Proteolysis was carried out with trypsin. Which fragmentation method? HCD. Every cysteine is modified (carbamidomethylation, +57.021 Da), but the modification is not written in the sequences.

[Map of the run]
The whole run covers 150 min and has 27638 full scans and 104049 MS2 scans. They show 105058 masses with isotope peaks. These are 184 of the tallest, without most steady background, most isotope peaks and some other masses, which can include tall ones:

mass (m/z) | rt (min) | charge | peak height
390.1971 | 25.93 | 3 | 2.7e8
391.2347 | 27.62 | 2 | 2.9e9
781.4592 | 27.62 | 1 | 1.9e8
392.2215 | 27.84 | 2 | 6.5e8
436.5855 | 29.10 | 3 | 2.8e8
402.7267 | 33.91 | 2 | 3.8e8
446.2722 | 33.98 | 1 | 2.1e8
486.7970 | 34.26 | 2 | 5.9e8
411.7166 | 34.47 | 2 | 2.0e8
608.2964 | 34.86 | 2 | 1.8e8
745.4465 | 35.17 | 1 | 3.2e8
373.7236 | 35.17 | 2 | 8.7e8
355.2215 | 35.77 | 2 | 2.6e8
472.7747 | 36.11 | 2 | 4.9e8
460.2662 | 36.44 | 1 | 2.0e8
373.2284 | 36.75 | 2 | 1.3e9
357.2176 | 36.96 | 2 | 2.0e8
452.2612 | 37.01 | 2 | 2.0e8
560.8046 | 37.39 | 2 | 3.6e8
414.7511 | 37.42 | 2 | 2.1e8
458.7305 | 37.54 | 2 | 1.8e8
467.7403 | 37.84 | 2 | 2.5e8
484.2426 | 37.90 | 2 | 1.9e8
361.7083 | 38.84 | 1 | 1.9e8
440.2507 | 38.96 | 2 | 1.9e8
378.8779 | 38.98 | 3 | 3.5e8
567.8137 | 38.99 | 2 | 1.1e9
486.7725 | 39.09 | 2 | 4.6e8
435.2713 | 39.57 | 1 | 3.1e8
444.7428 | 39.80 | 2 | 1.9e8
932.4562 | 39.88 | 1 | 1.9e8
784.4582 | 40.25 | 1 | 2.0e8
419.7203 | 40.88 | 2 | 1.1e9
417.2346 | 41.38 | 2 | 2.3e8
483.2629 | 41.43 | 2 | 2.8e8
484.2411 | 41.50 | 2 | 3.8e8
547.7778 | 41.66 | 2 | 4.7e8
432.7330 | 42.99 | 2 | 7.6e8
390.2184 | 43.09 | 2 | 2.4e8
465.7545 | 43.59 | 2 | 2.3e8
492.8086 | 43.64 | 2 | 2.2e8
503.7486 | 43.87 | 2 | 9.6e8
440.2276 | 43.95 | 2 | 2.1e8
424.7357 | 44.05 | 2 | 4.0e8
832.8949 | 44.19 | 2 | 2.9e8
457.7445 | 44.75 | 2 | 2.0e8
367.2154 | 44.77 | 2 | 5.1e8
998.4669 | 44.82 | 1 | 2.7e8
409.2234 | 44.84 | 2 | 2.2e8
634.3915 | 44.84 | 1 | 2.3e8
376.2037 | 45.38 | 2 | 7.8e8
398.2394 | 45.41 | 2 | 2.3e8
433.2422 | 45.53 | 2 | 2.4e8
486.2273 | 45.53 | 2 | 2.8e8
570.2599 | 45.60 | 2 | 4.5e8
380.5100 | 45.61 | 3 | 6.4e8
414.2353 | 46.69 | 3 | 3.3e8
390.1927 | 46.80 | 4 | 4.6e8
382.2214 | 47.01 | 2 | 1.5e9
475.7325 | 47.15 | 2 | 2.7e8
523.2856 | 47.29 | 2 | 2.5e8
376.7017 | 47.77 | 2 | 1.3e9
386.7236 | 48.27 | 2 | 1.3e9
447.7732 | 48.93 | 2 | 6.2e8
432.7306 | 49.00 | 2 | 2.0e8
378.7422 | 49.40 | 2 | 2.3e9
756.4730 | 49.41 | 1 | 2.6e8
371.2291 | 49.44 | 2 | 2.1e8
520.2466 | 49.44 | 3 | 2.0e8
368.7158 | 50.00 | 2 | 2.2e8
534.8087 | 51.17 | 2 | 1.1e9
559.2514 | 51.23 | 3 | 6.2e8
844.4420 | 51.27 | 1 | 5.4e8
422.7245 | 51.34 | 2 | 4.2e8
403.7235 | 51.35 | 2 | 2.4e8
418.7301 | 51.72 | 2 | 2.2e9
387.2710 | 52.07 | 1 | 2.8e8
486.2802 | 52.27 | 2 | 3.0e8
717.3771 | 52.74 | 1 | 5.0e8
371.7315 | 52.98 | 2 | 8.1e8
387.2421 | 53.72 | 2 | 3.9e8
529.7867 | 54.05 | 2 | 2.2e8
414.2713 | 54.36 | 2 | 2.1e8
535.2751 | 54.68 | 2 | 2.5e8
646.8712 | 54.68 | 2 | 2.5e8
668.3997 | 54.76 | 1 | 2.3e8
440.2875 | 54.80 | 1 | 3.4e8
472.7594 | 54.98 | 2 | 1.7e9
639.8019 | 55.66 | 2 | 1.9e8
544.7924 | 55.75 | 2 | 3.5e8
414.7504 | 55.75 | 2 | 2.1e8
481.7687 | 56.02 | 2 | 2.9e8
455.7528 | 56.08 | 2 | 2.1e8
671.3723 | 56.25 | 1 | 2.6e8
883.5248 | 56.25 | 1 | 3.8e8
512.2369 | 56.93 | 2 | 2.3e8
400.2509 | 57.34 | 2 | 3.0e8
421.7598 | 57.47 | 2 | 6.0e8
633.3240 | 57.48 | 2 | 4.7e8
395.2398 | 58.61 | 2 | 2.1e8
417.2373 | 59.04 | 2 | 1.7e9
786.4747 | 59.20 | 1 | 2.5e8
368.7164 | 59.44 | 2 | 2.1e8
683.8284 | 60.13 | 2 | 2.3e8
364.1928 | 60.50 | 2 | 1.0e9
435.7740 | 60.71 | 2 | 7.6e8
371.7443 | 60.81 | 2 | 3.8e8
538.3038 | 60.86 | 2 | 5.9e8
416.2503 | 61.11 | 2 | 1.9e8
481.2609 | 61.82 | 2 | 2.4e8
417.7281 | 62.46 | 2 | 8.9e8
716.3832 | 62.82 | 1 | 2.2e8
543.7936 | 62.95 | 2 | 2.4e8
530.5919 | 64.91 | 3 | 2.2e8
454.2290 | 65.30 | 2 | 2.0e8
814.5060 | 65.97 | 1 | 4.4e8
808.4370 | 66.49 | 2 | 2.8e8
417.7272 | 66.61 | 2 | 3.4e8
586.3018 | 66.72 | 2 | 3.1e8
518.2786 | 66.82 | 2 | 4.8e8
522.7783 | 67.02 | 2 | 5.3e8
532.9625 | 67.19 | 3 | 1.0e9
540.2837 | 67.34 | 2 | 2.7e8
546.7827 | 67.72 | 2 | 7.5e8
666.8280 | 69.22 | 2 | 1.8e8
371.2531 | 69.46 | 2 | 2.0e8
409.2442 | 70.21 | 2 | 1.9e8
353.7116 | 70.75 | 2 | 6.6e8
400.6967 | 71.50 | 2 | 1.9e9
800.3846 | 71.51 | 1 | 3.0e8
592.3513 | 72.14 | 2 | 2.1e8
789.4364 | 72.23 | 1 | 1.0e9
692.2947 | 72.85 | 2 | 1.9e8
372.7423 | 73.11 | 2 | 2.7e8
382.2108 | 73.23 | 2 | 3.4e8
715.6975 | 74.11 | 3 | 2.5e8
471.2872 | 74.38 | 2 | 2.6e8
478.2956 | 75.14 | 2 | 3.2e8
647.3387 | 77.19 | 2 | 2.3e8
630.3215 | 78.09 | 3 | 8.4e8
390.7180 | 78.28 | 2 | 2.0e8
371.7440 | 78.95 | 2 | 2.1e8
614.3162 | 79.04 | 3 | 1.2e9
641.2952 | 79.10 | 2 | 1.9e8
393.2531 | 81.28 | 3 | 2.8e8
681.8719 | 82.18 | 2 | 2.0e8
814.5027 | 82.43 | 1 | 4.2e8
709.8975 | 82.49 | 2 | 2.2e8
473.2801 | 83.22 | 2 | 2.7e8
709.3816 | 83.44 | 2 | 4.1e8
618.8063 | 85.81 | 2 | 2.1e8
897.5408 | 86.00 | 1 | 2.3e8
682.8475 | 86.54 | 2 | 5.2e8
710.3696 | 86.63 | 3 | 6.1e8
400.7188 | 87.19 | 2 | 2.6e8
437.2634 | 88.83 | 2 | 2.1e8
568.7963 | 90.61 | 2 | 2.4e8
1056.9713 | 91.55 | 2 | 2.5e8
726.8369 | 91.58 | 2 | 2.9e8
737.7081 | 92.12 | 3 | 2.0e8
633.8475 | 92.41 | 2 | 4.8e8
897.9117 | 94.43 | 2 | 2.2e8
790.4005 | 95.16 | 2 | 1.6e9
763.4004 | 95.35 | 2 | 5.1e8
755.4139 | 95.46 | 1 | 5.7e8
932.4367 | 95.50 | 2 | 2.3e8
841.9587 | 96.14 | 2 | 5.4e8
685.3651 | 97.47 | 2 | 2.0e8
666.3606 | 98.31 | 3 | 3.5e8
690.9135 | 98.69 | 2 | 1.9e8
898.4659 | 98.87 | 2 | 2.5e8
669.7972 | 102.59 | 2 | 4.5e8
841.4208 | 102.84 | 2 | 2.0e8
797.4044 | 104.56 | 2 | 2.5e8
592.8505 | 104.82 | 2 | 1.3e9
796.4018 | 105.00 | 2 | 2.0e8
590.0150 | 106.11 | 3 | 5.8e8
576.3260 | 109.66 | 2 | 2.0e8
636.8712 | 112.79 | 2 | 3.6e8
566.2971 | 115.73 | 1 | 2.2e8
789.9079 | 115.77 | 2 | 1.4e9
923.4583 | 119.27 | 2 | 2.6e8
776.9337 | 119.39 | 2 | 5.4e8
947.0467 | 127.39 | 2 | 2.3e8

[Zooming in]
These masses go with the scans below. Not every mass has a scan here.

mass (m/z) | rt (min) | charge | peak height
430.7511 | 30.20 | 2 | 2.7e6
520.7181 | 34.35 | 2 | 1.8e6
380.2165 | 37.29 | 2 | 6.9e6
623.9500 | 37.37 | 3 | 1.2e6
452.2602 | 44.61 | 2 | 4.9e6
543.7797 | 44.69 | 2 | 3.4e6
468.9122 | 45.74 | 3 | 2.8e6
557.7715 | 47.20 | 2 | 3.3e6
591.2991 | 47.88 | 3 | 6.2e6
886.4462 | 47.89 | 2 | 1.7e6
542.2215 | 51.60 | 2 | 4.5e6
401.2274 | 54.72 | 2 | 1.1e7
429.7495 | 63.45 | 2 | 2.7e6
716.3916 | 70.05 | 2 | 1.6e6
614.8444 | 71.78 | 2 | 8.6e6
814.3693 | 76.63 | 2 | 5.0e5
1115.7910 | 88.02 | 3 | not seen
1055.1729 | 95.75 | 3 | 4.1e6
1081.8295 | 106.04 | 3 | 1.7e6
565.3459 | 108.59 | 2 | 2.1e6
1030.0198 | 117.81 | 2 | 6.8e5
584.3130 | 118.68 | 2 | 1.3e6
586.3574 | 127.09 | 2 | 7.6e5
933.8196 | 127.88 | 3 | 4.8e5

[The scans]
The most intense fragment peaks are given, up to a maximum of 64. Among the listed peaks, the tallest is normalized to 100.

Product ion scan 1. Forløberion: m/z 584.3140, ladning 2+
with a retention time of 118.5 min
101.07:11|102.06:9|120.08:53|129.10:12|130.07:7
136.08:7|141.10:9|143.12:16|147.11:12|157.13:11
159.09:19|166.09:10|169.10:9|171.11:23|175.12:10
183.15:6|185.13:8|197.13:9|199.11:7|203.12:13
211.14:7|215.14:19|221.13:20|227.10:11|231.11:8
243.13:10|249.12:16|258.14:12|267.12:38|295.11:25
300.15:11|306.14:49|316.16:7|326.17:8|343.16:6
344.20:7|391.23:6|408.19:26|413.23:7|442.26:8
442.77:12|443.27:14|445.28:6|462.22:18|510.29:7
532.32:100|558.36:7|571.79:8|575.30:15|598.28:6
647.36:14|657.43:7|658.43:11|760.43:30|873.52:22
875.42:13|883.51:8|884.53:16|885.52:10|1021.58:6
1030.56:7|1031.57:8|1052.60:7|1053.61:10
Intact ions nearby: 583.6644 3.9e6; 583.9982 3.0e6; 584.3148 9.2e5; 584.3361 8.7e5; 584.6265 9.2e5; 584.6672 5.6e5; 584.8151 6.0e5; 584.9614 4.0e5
Likeliest peptide: M(+15.99)FILDPIFR (99%)
Explained peaks: 120.08 [imm(F)] | 175.12 [y(1)] | 231.11 [b(2)-CH4SO] | 267.12 [a(2)] | 295.11 [b(2)] | 326.17 [int(LDP)] | 344.20 [b(3)-CH4SO] | 408.19 [b(3)] | 532.32 [y(4)] | 647.36 [y(5)] | 760.43 [y(6)] | 873.52 [y(7)]

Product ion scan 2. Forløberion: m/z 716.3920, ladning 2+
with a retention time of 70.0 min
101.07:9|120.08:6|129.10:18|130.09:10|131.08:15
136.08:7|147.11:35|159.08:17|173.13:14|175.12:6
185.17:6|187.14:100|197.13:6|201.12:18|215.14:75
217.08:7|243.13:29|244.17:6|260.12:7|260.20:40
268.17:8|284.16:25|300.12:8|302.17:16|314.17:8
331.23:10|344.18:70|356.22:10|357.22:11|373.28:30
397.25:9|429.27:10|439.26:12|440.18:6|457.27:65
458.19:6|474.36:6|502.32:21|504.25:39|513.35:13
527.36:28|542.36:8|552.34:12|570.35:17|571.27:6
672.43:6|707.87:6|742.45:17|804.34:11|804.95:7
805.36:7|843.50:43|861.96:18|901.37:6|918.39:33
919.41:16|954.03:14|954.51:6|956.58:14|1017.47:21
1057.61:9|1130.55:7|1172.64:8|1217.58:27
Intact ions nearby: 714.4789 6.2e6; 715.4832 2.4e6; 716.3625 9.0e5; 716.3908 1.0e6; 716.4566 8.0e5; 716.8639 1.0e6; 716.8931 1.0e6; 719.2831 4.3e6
Likeliest peptide: SATDTLTSQPVAIK (99%)
Explained peaks: 101.07 [imm(Q)] | 129.10 [y(1)-H2O] | 130.09 [y(1)-NH3] | 131.08 [a(2)] | 147.11 [y(1)] | 159.08 [b(2)] | 260.12 [b(3)] | 260.20 [y(2)] | 268.17 [int(PVA)] | 284.16 [int(LTS-H2O)] | 302.17 [int(LTS)] | 331.23 [y(3)] | 458.19 [b(5)-H2O] | 527.36 [y(5)] | 571.27 [b(6)-H2O] | 707.87 [precursor-NH3 2+] | 742.45 [y(7)] | 843.50 [y(8)] | 956.58 [y(9)]

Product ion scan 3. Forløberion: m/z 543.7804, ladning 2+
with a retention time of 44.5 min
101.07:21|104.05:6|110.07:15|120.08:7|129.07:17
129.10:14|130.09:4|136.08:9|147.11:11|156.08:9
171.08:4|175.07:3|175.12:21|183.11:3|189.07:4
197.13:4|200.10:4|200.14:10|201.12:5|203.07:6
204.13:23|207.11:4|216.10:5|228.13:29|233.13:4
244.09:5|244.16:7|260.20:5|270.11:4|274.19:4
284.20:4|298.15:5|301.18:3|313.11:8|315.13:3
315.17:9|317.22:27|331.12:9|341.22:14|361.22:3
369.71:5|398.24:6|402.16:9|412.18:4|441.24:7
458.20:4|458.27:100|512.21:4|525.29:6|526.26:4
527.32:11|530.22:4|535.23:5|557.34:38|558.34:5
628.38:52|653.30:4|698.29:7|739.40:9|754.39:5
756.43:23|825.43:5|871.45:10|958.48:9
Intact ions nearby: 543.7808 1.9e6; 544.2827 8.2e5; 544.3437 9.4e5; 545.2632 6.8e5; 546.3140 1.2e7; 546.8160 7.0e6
Likeliest peptide: GASDQAVPSVR (99%)
Explained peaks: 101.07 [a(2)] | 129.07 [b(2)] | 175.07 [int(SD-CO)] | 175.12 [y(1)] | 197.13 [int(VP)] | 200.10 [int(QA)] | 203.07 [int(SD)] | 216.10 [b(3)] | 244.09 [int(DQ)] | 274.19 [y(2)] | 313.11 [b(4)-H2O] | 315.13 [int(DQA)] | 331.12 [b(4)] | 361.22 [y(3)] | 369.71 [y(7)-H2O 2+] | 402.16 [int(ASDQ)] | 441.24 [y(4)-NH3] | 458.27 [y(4)] | 512.21 [b(6)-H2O] | 530.22 [b(6)] | 557.34 [y(5)] | 628.38 [y(6)] | 739.40 [y(7)-NH3] | 756.43 [y(7)] | 871.45 [y(8)] | 958.48 [y(9)]

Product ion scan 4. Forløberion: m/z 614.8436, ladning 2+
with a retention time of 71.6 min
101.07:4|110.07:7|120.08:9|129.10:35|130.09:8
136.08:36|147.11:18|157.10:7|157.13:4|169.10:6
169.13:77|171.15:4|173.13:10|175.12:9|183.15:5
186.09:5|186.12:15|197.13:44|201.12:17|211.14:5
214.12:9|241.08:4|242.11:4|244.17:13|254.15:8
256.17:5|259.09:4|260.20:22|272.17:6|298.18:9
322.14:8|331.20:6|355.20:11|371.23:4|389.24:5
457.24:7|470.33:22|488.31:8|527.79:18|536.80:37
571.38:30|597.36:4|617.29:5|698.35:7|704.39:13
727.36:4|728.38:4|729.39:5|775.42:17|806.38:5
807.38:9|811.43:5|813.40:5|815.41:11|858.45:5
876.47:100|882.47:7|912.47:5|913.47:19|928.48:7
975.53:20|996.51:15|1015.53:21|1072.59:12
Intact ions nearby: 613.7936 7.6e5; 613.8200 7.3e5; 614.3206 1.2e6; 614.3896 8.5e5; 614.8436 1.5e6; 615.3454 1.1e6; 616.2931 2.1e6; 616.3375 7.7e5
Likeliest peptide: GVPVTATDVEIK (99%)
Explained peaks: 129.10 [a(2)] | 130.09 [y(1)-NH3] | 147.11 [y(1)] | 157.10 [b(2)] | 254.15 [b(3)] | 260.20 [y(2)] | 298.18 [int(PVT)] | 371.23 [y(3)-H2O] | 389.24 [y(3)] | 488.31 [y(4)] | 527.79 [y(10)-H2O 2+] | 536.80 [y(10) 2+] | 704.39 [y(6)] | 775.42 [y(7)] | 858.45 [y(8)-H2O] | 876.47 [y(8)] | 975.53 [y(9)] | 1072.59 [y(10)]

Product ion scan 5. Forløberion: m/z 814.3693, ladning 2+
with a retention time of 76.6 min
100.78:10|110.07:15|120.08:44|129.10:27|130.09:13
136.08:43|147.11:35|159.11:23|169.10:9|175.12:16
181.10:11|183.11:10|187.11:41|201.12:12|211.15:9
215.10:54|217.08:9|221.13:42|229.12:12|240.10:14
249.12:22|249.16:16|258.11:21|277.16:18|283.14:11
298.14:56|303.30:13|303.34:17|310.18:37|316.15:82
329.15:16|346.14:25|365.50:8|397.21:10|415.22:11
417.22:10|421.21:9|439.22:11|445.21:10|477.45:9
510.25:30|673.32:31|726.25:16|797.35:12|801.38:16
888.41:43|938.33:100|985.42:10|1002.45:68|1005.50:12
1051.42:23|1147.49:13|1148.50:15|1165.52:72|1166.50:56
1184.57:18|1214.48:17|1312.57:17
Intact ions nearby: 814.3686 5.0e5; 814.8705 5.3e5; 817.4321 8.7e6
Likeliest peptide: VDTFYNSQYAEYK (99%)
Explained peaks: 120.08 [imm(F)] | 129.10 [y(1)-H2O] | 130.09 [y(1)-NH3] | 136.08 [imm(Y)] | 147.11 [y(1)] | 187.11 [a(2)] | 215.10 [b(2)] | 217.08 [int(DT)] | 221.13 [int(TF-CO)] | 249.12 [int(TF)] | 298.14 [b(3)-H2O] | 310.18 [y(2)] | 316.15 [b(3)] | 421.21 [y(3)-H2O] | 439.22 [y(3)] | 445.21 [b(4)-H2O] | 510.25 [y(4)] | 673.32 [y(5)] | 801.38 [y(6)] | 888.41 [y(7)] | 985.42 [y(8)-NH3] | 1002.45 [y(8)] | 1148.50 [y(9)-NH3] | 1165.52 [y(9)]

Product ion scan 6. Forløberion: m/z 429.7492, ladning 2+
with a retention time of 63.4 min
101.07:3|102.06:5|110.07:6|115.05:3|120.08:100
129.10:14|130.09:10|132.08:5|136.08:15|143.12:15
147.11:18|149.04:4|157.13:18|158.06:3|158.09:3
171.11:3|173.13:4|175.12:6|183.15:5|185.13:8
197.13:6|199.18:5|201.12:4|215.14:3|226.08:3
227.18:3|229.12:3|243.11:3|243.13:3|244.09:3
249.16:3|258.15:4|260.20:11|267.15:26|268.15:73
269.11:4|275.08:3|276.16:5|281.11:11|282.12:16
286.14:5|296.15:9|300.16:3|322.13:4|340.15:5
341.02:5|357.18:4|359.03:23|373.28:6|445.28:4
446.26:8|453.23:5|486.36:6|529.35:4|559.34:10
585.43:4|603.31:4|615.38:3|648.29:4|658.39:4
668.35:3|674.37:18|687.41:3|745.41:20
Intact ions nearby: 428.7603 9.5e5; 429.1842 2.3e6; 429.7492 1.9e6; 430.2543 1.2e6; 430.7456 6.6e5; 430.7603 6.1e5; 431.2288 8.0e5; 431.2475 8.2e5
Likeliest peptide: LADLGLEK (99%)
Explained peaks: 102.06 [imm(E)] | 129.10 [y(1)-H2O] | 130.09 [y(1)-NH3] | 147.11 [y(1)] | 157.13 [a(2)] | 185.13 [b(2)] | 258.15 [y(2)-H2O] | 276.16 [y(2)] | 286.14 [int(DLG)] | 300.16 [b(3)] | 357.18 [int(ADLG)] | 446.26 [y(4)] | 559.34 [y(5)] | 674.37 [y(6)] | 745.41 [y(7)]

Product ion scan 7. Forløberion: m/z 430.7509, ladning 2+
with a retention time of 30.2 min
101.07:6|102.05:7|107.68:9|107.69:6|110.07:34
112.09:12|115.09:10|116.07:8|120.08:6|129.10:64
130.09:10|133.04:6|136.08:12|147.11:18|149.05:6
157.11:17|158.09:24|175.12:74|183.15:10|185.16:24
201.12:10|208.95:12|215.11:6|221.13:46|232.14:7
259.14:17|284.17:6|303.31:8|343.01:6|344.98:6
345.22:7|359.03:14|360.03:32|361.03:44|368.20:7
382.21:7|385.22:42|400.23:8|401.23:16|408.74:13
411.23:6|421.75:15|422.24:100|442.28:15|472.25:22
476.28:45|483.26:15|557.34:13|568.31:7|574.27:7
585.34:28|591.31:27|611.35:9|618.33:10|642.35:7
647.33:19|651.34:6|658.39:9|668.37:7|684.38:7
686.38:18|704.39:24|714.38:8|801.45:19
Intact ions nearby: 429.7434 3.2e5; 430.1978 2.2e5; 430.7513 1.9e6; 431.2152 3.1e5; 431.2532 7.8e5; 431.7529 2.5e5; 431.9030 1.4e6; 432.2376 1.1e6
Likeliest peptide: RLDSITR (95%)
Explained peaks: 112.09 [imm(R-NH3)] | 157.11 [y(1)-H2O] | 158.09 [y(1)-NH3] | 175.12 [y(1)] | 201.12 [int(SI)] | 259.14 [y(2)-NH3] | 284.17 [b(5)-H2O 2+] | 368.20 [b(3)-NH3] | 385.22 [b(3)] | 421.75 [precursor-H2O 2+] | 422.24 [precursor-NH3 2+] | 472.25 [b(4)] | 476.28 [y(4)] | 557.34 [a(5)] | 568.31 [b(5)-NH3] | 574.27 [y(5)-NH3] | 585.34 [b(5)] | 591.31 [y(5)] | 658.39 [a(6)] | 668.37 [b(6)-H2O] | 686.38 [b(6)] | 704.39 [y(6)]

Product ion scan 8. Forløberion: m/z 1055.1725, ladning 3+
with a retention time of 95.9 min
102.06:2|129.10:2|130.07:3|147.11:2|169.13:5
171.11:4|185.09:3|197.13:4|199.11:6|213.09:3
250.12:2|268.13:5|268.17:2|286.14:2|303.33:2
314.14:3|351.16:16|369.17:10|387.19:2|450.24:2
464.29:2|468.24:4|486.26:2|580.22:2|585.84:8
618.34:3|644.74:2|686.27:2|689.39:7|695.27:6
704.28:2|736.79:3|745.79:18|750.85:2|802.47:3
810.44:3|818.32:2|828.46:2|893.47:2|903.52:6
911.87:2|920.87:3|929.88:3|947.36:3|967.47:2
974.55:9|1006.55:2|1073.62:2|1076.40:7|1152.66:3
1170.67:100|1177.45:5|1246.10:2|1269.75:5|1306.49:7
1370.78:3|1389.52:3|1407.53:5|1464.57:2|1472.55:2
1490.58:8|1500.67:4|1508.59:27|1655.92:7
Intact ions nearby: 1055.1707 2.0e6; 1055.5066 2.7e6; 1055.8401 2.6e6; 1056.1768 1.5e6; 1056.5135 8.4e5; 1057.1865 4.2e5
Likeliest peptide: KGSGEDDEEETETTPTSTVPVATIAQETLK (99%)
Explained peaks: 102.06 [imm(E)] | 129.10 [y(1)-H2O] | 147.11 [y(1)] | 169.13 [int(VP-CO)] | 171.11 [int(VA)] | 197.13 [int(VP)] | 199.11 [int(TP)] | 268.13 [int(PTS-H2O)] | 268.17 [int(PVA)] | 286.14 [int(PTS)] | 387.19 [int(TPTS)] | 486.26 [int(PTSTV)] | 580.22 [b(11)-H2O 2+] | 585.84 [y(11) 2+] | 618.34 [y(5)] | 644.74 [b(12)-H2O 2+] | 689.39 [y(6)] | 695.27 [b(13)-H2O 2+] | 704.28 [b(13) 2+] | 745.79 [b(14)-H2O 2+] | 802.47 [y(7)] | 818.32 [b(8)] | 828.46 [y(16) 2+] | 903.52 [y(8)] | 947.36 [b(9)] | 974.55 [y(9)] | 1073.62 [y(10)] | 1076.40 [b(10)] | 1152.66 [y(11)-H2O] | 1170.67 [y(11)] | 1177.45 [b(11)] | 1269.75 [y(12)] | 1306.49 [b(12)] | 1370.78 [y(13)] | 1389.52 [b(13)-H2O] | 1407.53 [b(13)] | 1490.58 [b(14)-H2O] | 1500.67 [b(29)-NH3 2+] | 1508.59 [b(14)] | 1655.92 [y(16)]

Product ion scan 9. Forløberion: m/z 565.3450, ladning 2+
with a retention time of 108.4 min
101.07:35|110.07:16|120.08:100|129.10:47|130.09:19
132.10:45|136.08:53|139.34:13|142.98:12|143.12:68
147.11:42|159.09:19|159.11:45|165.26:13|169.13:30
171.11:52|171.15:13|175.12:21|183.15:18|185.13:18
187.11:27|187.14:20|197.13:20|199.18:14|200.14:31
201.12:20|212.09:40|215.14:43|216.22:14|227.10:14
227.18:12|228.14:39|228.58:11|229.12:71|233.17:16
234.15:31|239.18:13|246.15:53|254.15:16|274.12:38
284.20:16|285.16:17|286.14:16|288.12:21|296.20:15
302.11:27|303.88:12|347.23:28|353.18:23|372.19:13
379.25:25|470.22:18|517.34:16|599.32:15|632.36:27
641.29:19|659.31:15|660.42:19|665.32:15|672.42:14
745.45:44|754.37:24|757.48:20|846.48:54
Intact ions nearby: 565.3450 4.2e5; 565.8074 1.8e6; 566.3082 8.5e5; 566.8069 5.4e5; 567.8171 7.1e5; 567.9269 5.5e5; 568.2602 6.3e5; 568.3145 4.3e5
Likeliest peptide: no reliable match

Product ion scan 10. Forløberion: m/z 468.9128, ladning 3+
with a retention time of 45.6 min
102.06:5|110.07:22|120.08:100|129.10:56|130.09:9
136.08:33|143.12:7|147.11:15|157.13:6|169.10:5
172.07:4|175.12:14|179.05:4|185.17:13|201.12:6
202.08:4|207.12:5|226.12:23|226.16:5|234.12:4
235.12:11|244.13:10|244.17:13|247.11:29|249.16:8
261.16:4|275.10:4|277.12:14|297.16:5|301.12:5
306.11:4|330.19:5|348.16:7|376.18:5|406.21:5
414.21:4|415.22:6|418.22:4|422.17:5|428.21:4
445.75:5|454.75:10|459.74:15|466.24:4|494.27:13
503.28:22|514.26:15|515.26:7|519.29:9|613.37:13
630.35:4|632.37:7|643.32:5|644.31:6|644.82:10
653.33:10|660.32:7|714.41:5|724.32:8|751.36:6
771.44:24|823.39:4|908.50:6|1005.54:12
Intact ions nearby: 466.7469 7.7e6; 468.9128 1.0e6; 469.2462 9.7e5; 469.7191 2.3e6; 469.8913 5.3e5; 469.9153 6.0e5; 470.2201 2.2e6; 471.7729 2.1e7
Likeliest peptide: VNGEPHGTPEIVR (99%)
Explained peaks: 102.06 [imm(E)] | 110.07 [imm(H)] | 175.12 [y(1)] | 301.12 [int(NGE)] | 445.75 [y(8)-H2O 2+] | 454.75 [y(8) 2+] | 494.27 [y(9)-H2O 2+] | 503.28 [y(9) 2+] | 613.37 [y(5)] | 644.82 [y(12)-NH3 2+] | 653.33 [y(12) 2+] | 714.41 [y(6)] | 771.44 [y(7)] | 908.50 [y(8)] | 1005.54 [y(9)]

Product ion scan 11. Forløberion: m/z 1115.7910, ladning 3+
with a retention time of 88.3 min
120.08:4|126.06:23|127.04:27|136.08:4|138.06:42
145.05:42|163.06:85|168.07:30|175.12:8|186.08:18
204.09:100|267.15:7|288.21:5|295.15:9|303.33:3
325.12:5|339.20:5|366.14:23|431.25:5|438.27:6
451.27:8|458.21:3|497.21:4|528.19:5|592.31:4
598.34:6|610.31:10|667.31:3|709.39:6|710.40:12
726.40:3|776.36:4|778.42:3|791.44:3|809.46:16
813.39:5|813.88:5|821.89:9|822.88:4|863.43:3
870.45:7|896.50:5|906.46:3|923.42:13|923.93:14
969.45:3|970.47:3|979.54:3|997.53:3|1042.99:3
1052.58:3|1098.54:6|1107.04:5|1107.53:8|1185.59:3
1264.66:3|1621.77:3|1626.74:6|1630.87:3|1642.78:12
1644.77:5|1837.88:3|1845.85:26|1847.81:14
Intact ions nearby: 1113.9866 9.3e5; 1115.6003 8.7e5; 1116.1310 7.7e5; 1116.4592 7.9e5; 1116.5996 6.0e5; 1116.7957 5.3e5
Likeliest peptide: FFYSNN(+1702.58)GSQFYIR (90%)
Explained peaks: 120.08 [imm(F)] | 136.08 [imm(Y)] | 138.06 [ox HexNAc fragment] | 168.07 [ox HexNAc-2H2O] | 175.12 [y(1)] | 186.08 [ox HexNAc-H2O] | 204.09 [ox HexNAc] | 267.15 [a(2)] | 288.21 [y(2)] | 295.15 [b(2)] | 366.14 [ox HexHexNAc] | 451.27 [y(3)] | 458.21 [b(3)] | 528.19 [ox Hex2HexNAc] | 598.34 [y(4)] | 726.40 [y(5)] | 821.89 [Y0 2+] | 870.45 [y(7)] | 1098.54 [y(9)] | 1642.78 [Y0] | 1845.85 [Y1]

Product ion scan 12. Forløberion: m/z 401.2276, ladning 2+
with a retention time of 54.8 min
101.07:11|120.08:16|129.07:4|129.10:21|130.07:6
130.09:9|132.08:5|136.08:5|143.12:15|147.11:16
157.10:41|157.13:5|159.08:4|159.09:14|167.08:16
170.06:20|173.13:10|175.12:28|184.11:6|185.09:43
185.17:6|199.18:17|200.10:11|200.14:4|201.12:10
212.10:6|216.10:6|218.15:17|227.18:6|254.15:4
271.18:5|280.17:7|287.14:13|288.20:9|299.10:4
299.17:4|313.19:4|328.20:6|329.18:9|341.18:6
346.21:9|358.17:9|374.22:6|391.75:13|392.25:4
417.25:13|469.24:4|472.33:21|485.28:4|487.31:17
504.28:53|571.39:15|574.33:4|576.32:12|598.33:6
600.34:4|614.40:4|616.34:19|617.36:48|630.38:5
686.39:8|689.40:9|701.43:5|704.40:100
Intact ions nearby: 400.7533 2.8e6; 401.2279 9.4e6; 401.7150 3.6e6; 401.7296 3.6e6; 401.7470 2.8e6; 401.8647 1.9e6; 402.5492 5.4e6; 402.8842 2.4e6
Likeliest peptide: PSLSELR (98%)
Explained peaks: 157.10 [a(2)] | 167.08 [b(2)-H2O] | 173.13 [int(SL-CO)] | 175.12 [y(1)] | 185.09 [b(2)] | 201.12 [int(SL)] | 271.18 [y(2)-NH3] | 280.17 [b(3)-H2O] | 288.20 [y(2)] | 417.25 [y(3)] | 504.28 [y(4)] | 600.34 [y(5)-NH3] | 617.36 [y(5)] | 686.39 [y(6)-H2O] | 704.40 [y(6)]

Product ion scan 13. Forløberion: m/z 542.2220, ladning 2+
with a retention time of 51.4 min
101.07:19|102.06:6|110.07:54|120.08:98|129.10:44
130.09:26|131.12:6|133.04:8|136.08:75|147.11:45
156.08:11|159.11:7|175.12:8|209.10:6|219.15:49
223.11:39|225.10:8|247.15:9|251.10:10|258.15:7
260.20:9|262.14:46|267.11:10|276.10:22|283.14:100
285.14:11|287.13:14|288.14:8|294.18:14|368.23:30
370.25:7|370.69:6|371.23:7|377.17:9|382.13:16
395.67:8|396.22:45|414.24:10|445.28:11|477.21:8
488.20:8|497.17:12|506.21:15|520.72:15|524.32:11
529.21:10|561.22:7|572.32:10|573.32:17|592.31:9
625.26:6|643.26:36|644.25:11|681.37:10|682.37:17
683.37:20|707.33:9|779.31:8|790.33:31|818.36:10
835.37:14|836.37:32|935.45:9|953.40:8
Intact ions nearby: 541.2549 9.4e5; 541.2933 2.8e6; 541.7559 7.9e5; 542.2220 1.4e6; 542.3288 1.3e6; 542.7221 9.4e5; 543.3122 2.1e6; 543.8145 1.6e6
Likeliest peptide: (+43.01)-SYFHEDDK (90%)
Explained peaks: 102.06 [imm(E)] | 110.07 [imm(H)] | 120.08 [imm(F)] | 129.10 [y(1)-H2O] | 130.09 [y(1)-NH3] | 136.08 [imm(Y)] | 147.11 [y(1)] | 262.14 [y(2)] | 276.10 [b(2)-H2O] | 377.17 [y(3)] | 382.13 [int(HED)] | 395.67 [y(6) 2+] | 477.21 [y(7) 2+] | 488.20 [y(4)-H2O] | 506.21 [y(4)] | 625.26 [y(5)-H2O] | 643.26 [y(5)] | 790.33 [y(6)] | 953.40 [y(7)]

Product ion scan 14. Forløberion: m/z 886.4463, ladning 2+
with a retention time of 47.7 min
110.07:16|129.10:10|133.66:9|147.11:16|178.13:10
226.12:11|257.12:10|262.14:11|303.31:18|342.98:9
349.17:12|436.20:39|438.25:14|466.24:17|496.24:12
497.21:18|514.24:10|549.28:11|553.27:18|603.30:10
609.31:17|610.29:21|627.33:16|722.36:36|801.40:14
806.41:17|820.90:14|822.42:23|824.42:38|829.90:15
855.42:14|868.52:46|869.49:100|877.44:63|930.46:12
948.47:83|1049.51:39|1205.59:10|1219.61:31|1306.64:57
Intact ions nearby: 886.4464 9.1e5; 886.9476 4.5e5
Likeliest peptide: IGGTHSGLTPQSSISSDK (99%)
Explained peaks: 110.07 [imm(H)] | 129.10 [y(1)-H2O] | 147.11 [y(1)] | 226.12 [int(PQ)] | 262.14 [y(2)] | 349.17 [y(3)] | 436.20 [y(4)] | 466.24 [b(5)] | 549.28 [y(5)] | 553.27 [b(6)] | 603.30 [b(13)-H2O 2+] | 610.29 [b(7)] | 722.36 [y(14) 2+] | 801.40 [y(16) 2+] | 806.41 [b(9)-H2O] | 820.90 [y(17)-H2O 2+] | 824.42 [b(9)] | 829.90 [y(17) 2+] | 877.44 [precursor-H2O 2+] | 930.46 [y(9)-H2O] | 948.47 [y(9)] | 1049.51 [y(10)] | 1205.59 [b(13)-H2O] | 1219.61 [y(12)] | 1306.64 [y(13)]

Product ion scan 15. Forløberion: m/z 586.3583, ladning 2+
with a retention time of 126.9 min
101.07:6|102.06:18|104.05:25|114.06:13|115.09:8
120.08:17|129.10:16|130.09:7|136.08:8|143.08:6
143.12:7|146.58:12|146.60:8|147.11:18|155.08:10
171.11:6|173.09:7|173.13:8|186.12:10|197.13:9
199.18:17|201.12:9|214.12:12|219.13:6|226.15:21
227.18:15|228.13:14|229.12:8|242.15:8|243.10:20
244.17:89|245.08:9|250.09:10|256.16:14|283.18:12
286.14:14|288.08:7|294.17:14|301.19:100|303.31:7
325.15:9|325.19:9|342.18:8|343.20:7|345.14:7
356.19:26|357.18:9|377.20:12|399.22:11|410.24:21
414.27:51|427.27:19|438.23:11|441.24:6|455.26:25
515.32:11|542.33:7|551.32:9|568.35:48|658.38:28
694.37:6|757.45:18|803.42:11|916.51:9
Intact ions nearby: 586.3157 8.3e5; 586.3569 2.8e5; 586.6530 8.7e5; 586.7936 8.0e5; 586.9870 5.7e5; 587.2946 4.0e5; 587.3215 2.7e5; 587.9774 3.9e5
Likeliest peptide: unknown

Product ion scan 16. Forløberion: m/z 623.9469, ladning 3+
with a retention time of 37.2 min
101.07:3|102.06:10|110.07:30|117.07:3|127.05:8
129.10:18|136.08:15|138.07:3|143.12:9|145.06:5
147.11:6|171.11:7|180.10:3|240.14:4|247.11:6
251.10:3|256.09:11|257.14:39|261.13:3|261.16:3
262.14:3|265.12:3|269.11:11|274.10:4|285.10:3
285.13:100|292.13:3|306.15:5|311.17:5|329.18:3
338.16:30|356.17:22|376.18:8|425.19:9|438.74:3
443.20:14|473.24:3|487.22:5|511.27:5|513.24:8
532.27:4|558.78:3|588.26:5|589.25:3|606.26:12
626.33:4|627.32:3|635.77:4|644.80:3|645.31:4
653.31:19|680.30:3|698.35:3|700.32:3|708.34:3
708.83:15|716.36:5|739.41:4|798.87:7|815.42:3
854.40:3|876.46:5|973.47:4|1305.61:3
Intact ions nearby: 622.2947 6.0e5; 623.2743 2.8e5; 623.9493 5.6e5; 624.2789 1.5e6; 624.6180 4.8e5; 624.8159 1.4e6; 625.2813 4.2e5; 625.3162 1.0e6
Likeliest peptide: GSEYQGDQEHIIHNDK (99%)
Explained peaks: 101.07 [imm(Q)] | 102.06 [imm(E)] | 110.07 [imm(H)] | 117.07 [a(2)] | 127.05 [b(2)-H2O] | 129.10 [y(1)-H2O] | 136.08 [imm(Y)] | 145.06 [b(2)] | 147.11 [y(1)] | 256.09 [b(3)-H2O] | 262.14 [y(2)] | 274.10 [b(3)] | 376.18 [y(3)] | 438.74 [y(7) 2+] | 513.24 [y(4)] | 558.78 [y(9)-NH3 2+] | 626.33 [y(5)] | 644.80 [y(11)-NH3 2+] | 653.31 [y(11) 2+] | 708.34 [y(12)-H2O 2+] | 708.83 [y(12)-NH3 2+] | 739.41 [y(6)] | 798.87 [y(13) 2+] | 854.40 [y(14)-H2O 2+] | 1305.61 [y(11)]

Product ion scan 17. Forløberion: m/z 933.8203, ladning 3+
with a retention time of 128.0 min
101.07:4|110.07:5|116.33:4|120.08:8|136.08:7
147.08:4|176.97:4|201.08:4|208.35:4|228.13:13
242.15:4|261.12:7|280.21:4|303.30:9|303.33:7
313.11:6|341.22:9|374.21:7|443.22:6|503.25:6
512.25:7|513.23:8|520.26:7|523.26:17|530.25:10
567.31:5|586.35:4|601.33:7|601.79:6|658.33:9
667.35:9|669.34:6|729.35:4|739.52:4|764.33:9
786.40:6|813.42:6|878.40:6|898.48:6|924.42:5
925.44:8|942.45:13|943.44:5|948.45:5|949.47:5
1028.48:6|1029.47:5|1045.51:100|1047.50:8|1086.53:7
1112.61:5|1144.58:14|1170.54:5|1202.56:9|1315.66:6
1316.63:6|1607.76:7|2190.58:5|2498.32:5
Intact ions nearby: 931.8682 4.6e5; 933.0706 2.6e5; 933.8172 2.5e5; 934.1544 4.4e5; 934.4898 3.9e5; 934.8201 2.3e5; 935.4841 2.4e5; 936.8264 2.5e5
Likeliest peptide: QSNLSPSVEPYIVQLVPAICTNAGNK (90%)
Explained peaks: 101.07 [a(1)] | 136.08 [imm(Y)] | 228.13 [int(NL)] | 242.15 [int(QL)] | 261.12 [int(PY)] | 313.11 [b(3)-NH3] | 341.22 [int(IVQ)] | 443.22 [b(4)] | 503.25 [y(5)] | 512.25 [b(5)-H2O] | 513.23 [b(5)-NH3] | 523.26 [y(10) 2+] | 530.25 [b(5)] | 601.33 [int(PYIVQ)] | 764.33 [y(7)] | 813.42 [b(8)] | 924.42 [b(9)-H2O] | 925.44 [b(9)-NH3] | 942.45 [b(9)] | 948.45 [y(9)] | 1028.48 [y(10)-NH3] | 1045.51 [y(10)] | 1144.58 [y(11)] | 1202.56 [b(11)] | 1315.66 [b(12)]

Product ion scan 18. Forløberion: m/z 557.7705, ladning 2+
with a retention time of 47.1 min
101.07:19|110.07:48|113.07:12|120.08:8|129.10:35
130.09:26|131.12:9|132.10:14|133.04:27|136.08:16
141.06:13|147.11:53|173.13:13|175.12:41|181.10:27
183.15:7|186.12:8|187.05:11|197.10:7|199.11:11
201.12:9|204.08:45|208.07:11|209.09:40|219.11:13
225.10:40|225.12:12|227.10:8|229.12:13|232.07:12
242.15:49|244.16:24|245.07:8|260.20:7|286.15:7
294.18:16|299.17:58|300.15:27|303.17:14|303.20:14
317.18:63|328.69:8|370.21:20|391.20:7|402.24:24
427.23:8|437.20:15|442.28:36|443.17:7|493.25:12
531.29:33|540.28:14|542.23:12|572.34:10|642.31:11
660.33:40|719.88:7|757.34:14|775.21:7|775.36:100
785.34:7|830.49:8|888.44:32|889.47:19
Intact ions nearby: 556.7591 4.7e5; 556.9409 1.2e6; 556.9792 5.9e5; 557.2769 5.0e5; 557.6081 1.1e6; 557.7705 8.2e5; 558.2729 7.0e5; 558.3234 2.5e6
Likeliest peptide: EPIDEEVQR (99%)
Explained peaks: 101.07 [imm(Q)] | 175.12 [y(1)] | 199.11 [a(2)] | 209.09 [b(2)-H2O] | 227.10 [b(2)] | 286.15 [y(2)-NH3] | 303.17 [y(2)] | 402.24 [y(3)] | 437.20 [b(4)-H2O] | 493.25 [y(8) 2+] | 531.29 [y(4)] | 660.33 [y(5)] | 775.36 [y(6)] | 888.44 [y(7)]

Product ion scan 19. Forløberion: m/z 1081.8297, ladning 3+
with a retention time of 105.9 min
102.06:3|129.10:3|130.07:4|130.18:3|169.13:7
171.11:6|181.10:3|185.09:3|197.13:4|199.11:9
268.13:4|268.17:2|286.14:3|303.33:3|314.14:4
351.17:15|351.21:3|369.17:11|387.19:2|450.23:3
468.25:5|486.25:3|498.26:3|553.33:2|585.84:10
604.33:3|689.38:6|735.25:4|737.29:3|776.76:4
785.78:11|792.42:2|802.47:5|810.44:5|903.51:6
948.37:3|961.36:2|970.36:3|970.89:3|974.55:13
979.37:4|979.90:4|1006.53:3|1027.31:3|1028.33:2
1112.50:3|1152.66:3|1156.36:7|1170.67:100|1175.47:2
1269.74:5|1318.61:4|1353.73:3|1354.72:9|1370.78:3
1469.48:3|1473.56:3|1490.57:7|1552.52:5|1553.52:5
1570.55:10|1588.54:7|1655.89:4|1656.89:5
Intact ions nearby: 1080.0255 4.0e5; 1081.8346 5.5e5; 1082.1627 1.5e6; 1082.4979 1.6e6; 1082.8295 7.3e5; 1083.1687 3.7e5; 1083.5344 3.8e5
Against scan 8, this peptide measures about 79.97 Da heavier. Recurring here: that scan's y(7), y(8), y(9), y(11), y(11) 2+, y(12), y(13) and y(16). Moved by the same mass: scan 8's b(9) to 1027.31, b(10) to 1156.36, b(14) to 1588.54.
Likeliest peptide: KGS(+79.97)GEDDEEETETTPTSTVPVATIAQETLK (75%)
Explained peaks: 102.06 [imm(E)] | 129.10 [y(1)-H2O] | 169.13 [int(VP-CO)] | 171.11 [int(VA)] | 181.10 [int(TP-H2O)] | 197.13 [int(VP)] | 199.11 [int(TP)] | 268.13 [int(PTS-H2O)] | 268.17 [int(PVA)] | 286.14 [int(PTS)] | 387.19 [int(TPTS)] | 486.25 [int(PTSTV)] | 553.33 [int(PVATIA)] | 585.84 [y(11) 2+] | 689.38 [y(6)] | 735.25 [b(13)-H2O 2+] | 785.78 [b(14)-H2O 2+] | 802.47 [y(7)] | 903.51 [y(8)] | 974.55 [y(9)] | 979.37 [b(18)-NH3 2+] | 1027.31 [b(9)] | 1152.66 [y(11)-H2O] | 1156.36 [b(10)] | 1170.67 [y(11)] | 1269.74 [y(12)] | 1370.78 [y(13)] | 1469.48 [b(13)-H2O] | 1490.57 [b(14)-H3PO4] | 1570.55 [b(14)-H2O] | 1588.54 [b(14)] | 1655.89 [y(16)] | 1656.89 [y(16) M+1]

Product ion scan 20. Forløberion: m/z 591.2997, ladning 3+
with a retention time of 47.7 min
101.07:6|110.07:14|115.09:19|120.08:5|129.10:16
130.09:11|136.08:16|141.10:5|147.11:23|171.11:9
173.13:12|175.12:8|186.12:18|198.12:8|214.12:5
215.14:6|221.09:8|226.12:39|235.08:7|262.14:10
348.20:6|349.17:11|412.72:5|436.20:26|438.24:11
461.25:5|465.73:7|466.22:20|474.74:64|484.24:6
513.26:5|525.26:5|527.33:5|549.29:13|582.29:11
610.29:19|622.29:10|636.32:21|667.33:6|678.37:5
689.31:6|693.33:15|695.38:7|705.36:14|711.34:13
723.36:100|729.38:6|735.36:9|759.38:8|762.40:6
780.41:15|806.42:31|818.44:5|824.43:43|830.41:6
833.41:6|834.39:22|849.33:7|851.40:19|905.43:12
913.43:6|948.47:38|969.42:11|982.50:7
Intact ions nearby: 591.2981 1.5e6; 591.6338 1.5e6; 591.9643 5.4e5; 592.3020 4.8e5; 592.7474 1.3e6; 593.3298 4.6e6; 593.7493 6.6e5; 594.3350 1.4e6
Same neutral mass as scan 14, at another charge and at about the same time. The peaks in common include that scan's b(7), b(9), y(1), y(2), y(3), y(4), y(5) and y(9).
Likeliest peptide: IGGTHSGLTPQSSISSDK (90%) / IGGTHSGTLPQSSISSDK (10%)
Two adjacent residues could be the other way round.
Explained peaks (first sequence): 101.07 [imm(Q)] | 110.07 [imm(H)] | 129.10 [y(1)-H2O] | 130.09 [y(1)-NH3] | 147.11 [y(1)] | 171.11 [b(2)] | 198.12 [int(PQ-CO)] | 215.14 [int(LT)] | 226.12 [int(PQ)] | 262.14 [y(2)] | 349.17 [y(3)] | 412.72 [b(9) 2+] | 436.20 [y(4)] | 461.25 [b(10) 2+] | 465.73 [y(9)-H2O 2+] | 466.22 [y(9)-NH3 2+] | 474.74 [y(9) 2+] | 513.26 [int(PQSSI)] | 525.26 [b(11) 2+] | 549.29 [y(5)] | 610.29 [b(7)] | 636.32 [y(6)] | 705.36 [b(8)-H2O] | 723.36 [y(7)] | 806.42 [b(9)-H2O] | 824.43 [b(9)] | 833.41 [y(8)-H2O] | 834.39 [y(8)-NH3] | 851.40 [y(8)] | 948.47 [y(9)]

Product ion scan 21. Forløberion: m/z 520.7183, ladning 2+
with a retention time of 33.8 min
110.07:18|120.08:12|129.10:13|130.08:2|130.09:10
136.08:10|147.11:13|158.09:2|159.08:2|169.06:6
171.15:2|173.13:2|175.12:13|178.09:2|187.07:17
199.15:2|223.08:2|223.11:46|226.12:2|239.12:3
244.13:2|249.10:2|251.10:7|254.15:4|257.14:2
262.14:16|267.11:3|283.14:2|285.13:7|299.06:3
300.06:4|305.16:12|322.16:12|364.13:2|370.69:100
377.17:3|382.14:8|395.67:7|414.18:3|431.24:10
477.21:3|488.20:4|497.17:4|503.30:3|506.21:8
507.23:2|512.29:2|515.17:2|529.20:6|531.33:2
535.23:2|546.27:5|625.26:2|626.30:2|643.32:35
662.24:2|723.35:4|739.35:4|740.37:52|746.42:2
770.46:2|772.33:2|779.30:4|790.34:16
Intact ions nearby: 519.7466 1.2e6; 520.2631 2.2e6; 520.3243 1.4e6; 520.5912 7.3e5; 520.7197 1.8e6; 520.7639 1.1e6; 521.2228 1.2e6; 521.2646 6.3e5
Relative to scan 13, this peptide measures about 43.01 Da lighter. Shared peaks include scan 13's y(1), y(2), y(3), y(4), y(6), y(6) 2+ and y(7) 2+.
Likeliest peptide: SYFHEDDK (99%)
Explained peaks: 110.07 [imm(H)] | 120.08 [imm(F)] | 129.10 [y(1)-H2O] | 130.09 [y(1)-NH3] | 136.08 [imm(Y)] | 147.11 [y(1)] | 223.11 [a(2)] | 244.13 [y(2)-H2O] | 251.10 [b(2)] | 262.14 [y(2)] | 364.13 [int(HED-H2O)] | 377.17 [y(3)] | 382.14 [int(HED)] | 395.67 [y(6) 2+] | 414.18 [int(FHE)] | 477.21 [y(7) 2+] | 488.20 [y(4)-H2O] | 506.21 [y(4)] | 529.20 [int(FHED)] | 535.23 [b(4)] | 625.26 [y(5)-H2O] | 772.33 [y(6)-H2O] | 779.30 [b(6)] | 790.34 [y(6)]
Apparently also in the isolation window: EGIPPDQQR [z=2] - 175.12 [y(1)] | 187.07 [b(2)] | 431.24 [y(3)] | 546.27 [y(4)] | 643.32 [y(5)] | 740.37 [y(6)]

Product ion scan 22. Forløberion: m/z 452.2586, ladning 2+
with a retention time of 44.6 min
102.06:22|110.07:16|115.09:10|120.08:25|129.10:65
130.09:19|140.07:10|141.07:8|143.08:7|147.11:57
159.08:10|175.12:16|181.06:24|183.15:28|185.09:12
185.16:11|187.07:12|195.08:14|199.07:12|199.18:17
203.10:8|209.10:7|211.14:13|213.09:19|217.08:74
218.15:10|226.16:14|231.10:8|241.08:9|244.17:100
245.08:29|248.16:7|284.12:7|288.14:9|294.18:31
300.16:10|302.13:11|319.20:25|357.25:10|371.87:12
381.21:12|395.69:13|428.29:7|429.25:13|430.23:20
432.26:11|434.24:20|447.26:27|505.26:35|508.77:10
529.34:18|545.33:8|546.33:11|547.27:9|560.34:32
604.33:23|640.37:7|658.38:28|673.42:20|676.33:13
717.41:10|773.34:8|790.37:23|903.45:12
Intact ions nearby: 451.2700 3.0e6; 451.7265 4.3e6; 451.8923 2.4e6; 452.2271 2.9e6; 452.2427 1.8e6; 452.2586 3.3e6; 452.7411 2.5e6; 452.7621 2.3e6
Likeliest peptide: ETLIQTAK (99%)
Explained peaks: 102.06 [a(1)] | 129.10 [y(1)-H2O] | 130.09 [y(1)-NH3] | 147.11 [y(1)] | 203.10 [a(2)] | 213.09 [b(2)-H2O] | 218.15 [y(2)] | 231.10 [b(2)] | 319.20 [y(3)] | 429.25 [y(4)-H2O] | 430.23 [y(4)-NH3] | 447.26 [y(4)] | 560.34 [y(5)] | 673.42 [y(6)]
Apparently also in the isolation window: DEETALPK [z=2] - 244.17 [y(2)] | 245.08 [b(2)] | 357.25 [y(3)] | 428.29 [y(4)] | 529.34 [y(5)] | 658.38 [y(6)]

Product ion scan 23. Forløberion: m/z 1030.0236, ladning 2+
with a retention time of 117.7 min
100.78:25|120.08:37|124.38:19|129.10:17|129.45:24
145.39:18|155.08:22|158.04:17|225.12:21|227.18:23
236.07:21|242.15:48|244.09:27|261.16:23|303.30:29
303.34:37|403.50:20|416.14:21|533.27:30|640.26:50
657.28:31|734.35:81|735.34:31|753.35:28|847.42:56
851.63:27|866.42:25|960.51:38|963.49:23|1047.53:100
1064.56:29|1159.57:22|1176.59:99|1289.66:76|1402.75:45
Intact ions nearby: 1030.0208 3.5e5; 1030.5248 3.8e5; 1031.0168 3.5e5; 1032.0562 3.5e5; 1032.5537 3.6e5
Likeliest peptide: LQDDNALLESLLSNSNANK (99%)
Explained peaks: 129.10 [y(1)-H2O] | 225.12 [b(2)-NH3] | 227.18 [int(LL)] | 242.15 [b(2)] | 244.09 [int(QD)] | 261.16 [y(2)] | 416.14 [int(DDNA)] | 533.27 [y(5)] | 640.26 [b(6)-NH3] | 657.28 [b(6)] | 734.35 [y(7)] | 753.35 [b(7)-NH3] | 847.42 [y(8)] | 866.42 [b(8)-NH3] | 960.51 [y(9)] | 1047.53 [y(10)] | 1159.57 [y(11)-NH3] | 1176.59 [y(11)] | 1289.66 [y(12)] | 1402.75 [y(13)]

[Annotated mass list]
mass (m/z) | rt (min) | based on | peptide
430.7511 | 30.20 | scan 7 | RLDSITR
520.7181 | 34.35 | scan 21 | SYFHEDDK
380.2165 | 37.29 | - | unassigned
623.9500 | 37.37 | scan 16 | GSEYQGDQEHIIHNDK
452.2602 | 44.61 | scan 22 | ETLIQTAK
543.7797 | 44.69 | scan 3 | GASDQAVPSVR
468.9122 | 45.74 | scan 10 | VNGEPHGTPEIVR
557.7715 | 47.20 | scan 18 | EPIDEEVQR
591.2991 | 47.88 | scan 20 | IGGTHSGLTPQSSISSDK
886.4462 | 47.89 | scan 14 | IGGTHSGLTPQSSISSDK
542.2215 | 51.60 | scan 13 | (+43.01)-SYFHEDDK
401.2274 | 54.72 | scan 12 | PSLSELR
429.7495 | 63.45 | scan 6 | LADLGLEK
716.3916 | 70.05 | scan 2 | SATDTLTSQPVAIK
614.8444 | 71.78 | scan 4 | GVPVTATDVEIK
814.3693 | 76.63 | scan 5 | VDTFYNSQYAEYK
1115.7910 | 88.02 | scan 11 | FFYSNN(+1702.58)GSQFYIR
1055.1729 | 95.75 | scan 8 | KGSGEDDEEETETTPTSTVPVATIAQETLK
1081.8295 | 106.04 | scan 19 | KGS(+79.97)GEDDEEETETTPTSTVPVATIAQETLK (uncertain)
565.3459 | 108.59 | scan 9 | unassigned
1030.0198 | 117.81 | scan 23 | LQDDNALLESLLSNSNANK
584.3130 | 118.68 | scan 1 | M(+15.99)FILDPIFR
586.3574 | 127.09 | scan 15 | unassigned
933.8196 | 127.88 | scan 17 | QSNLSPSVEPYIVQLVPAICTNAGNK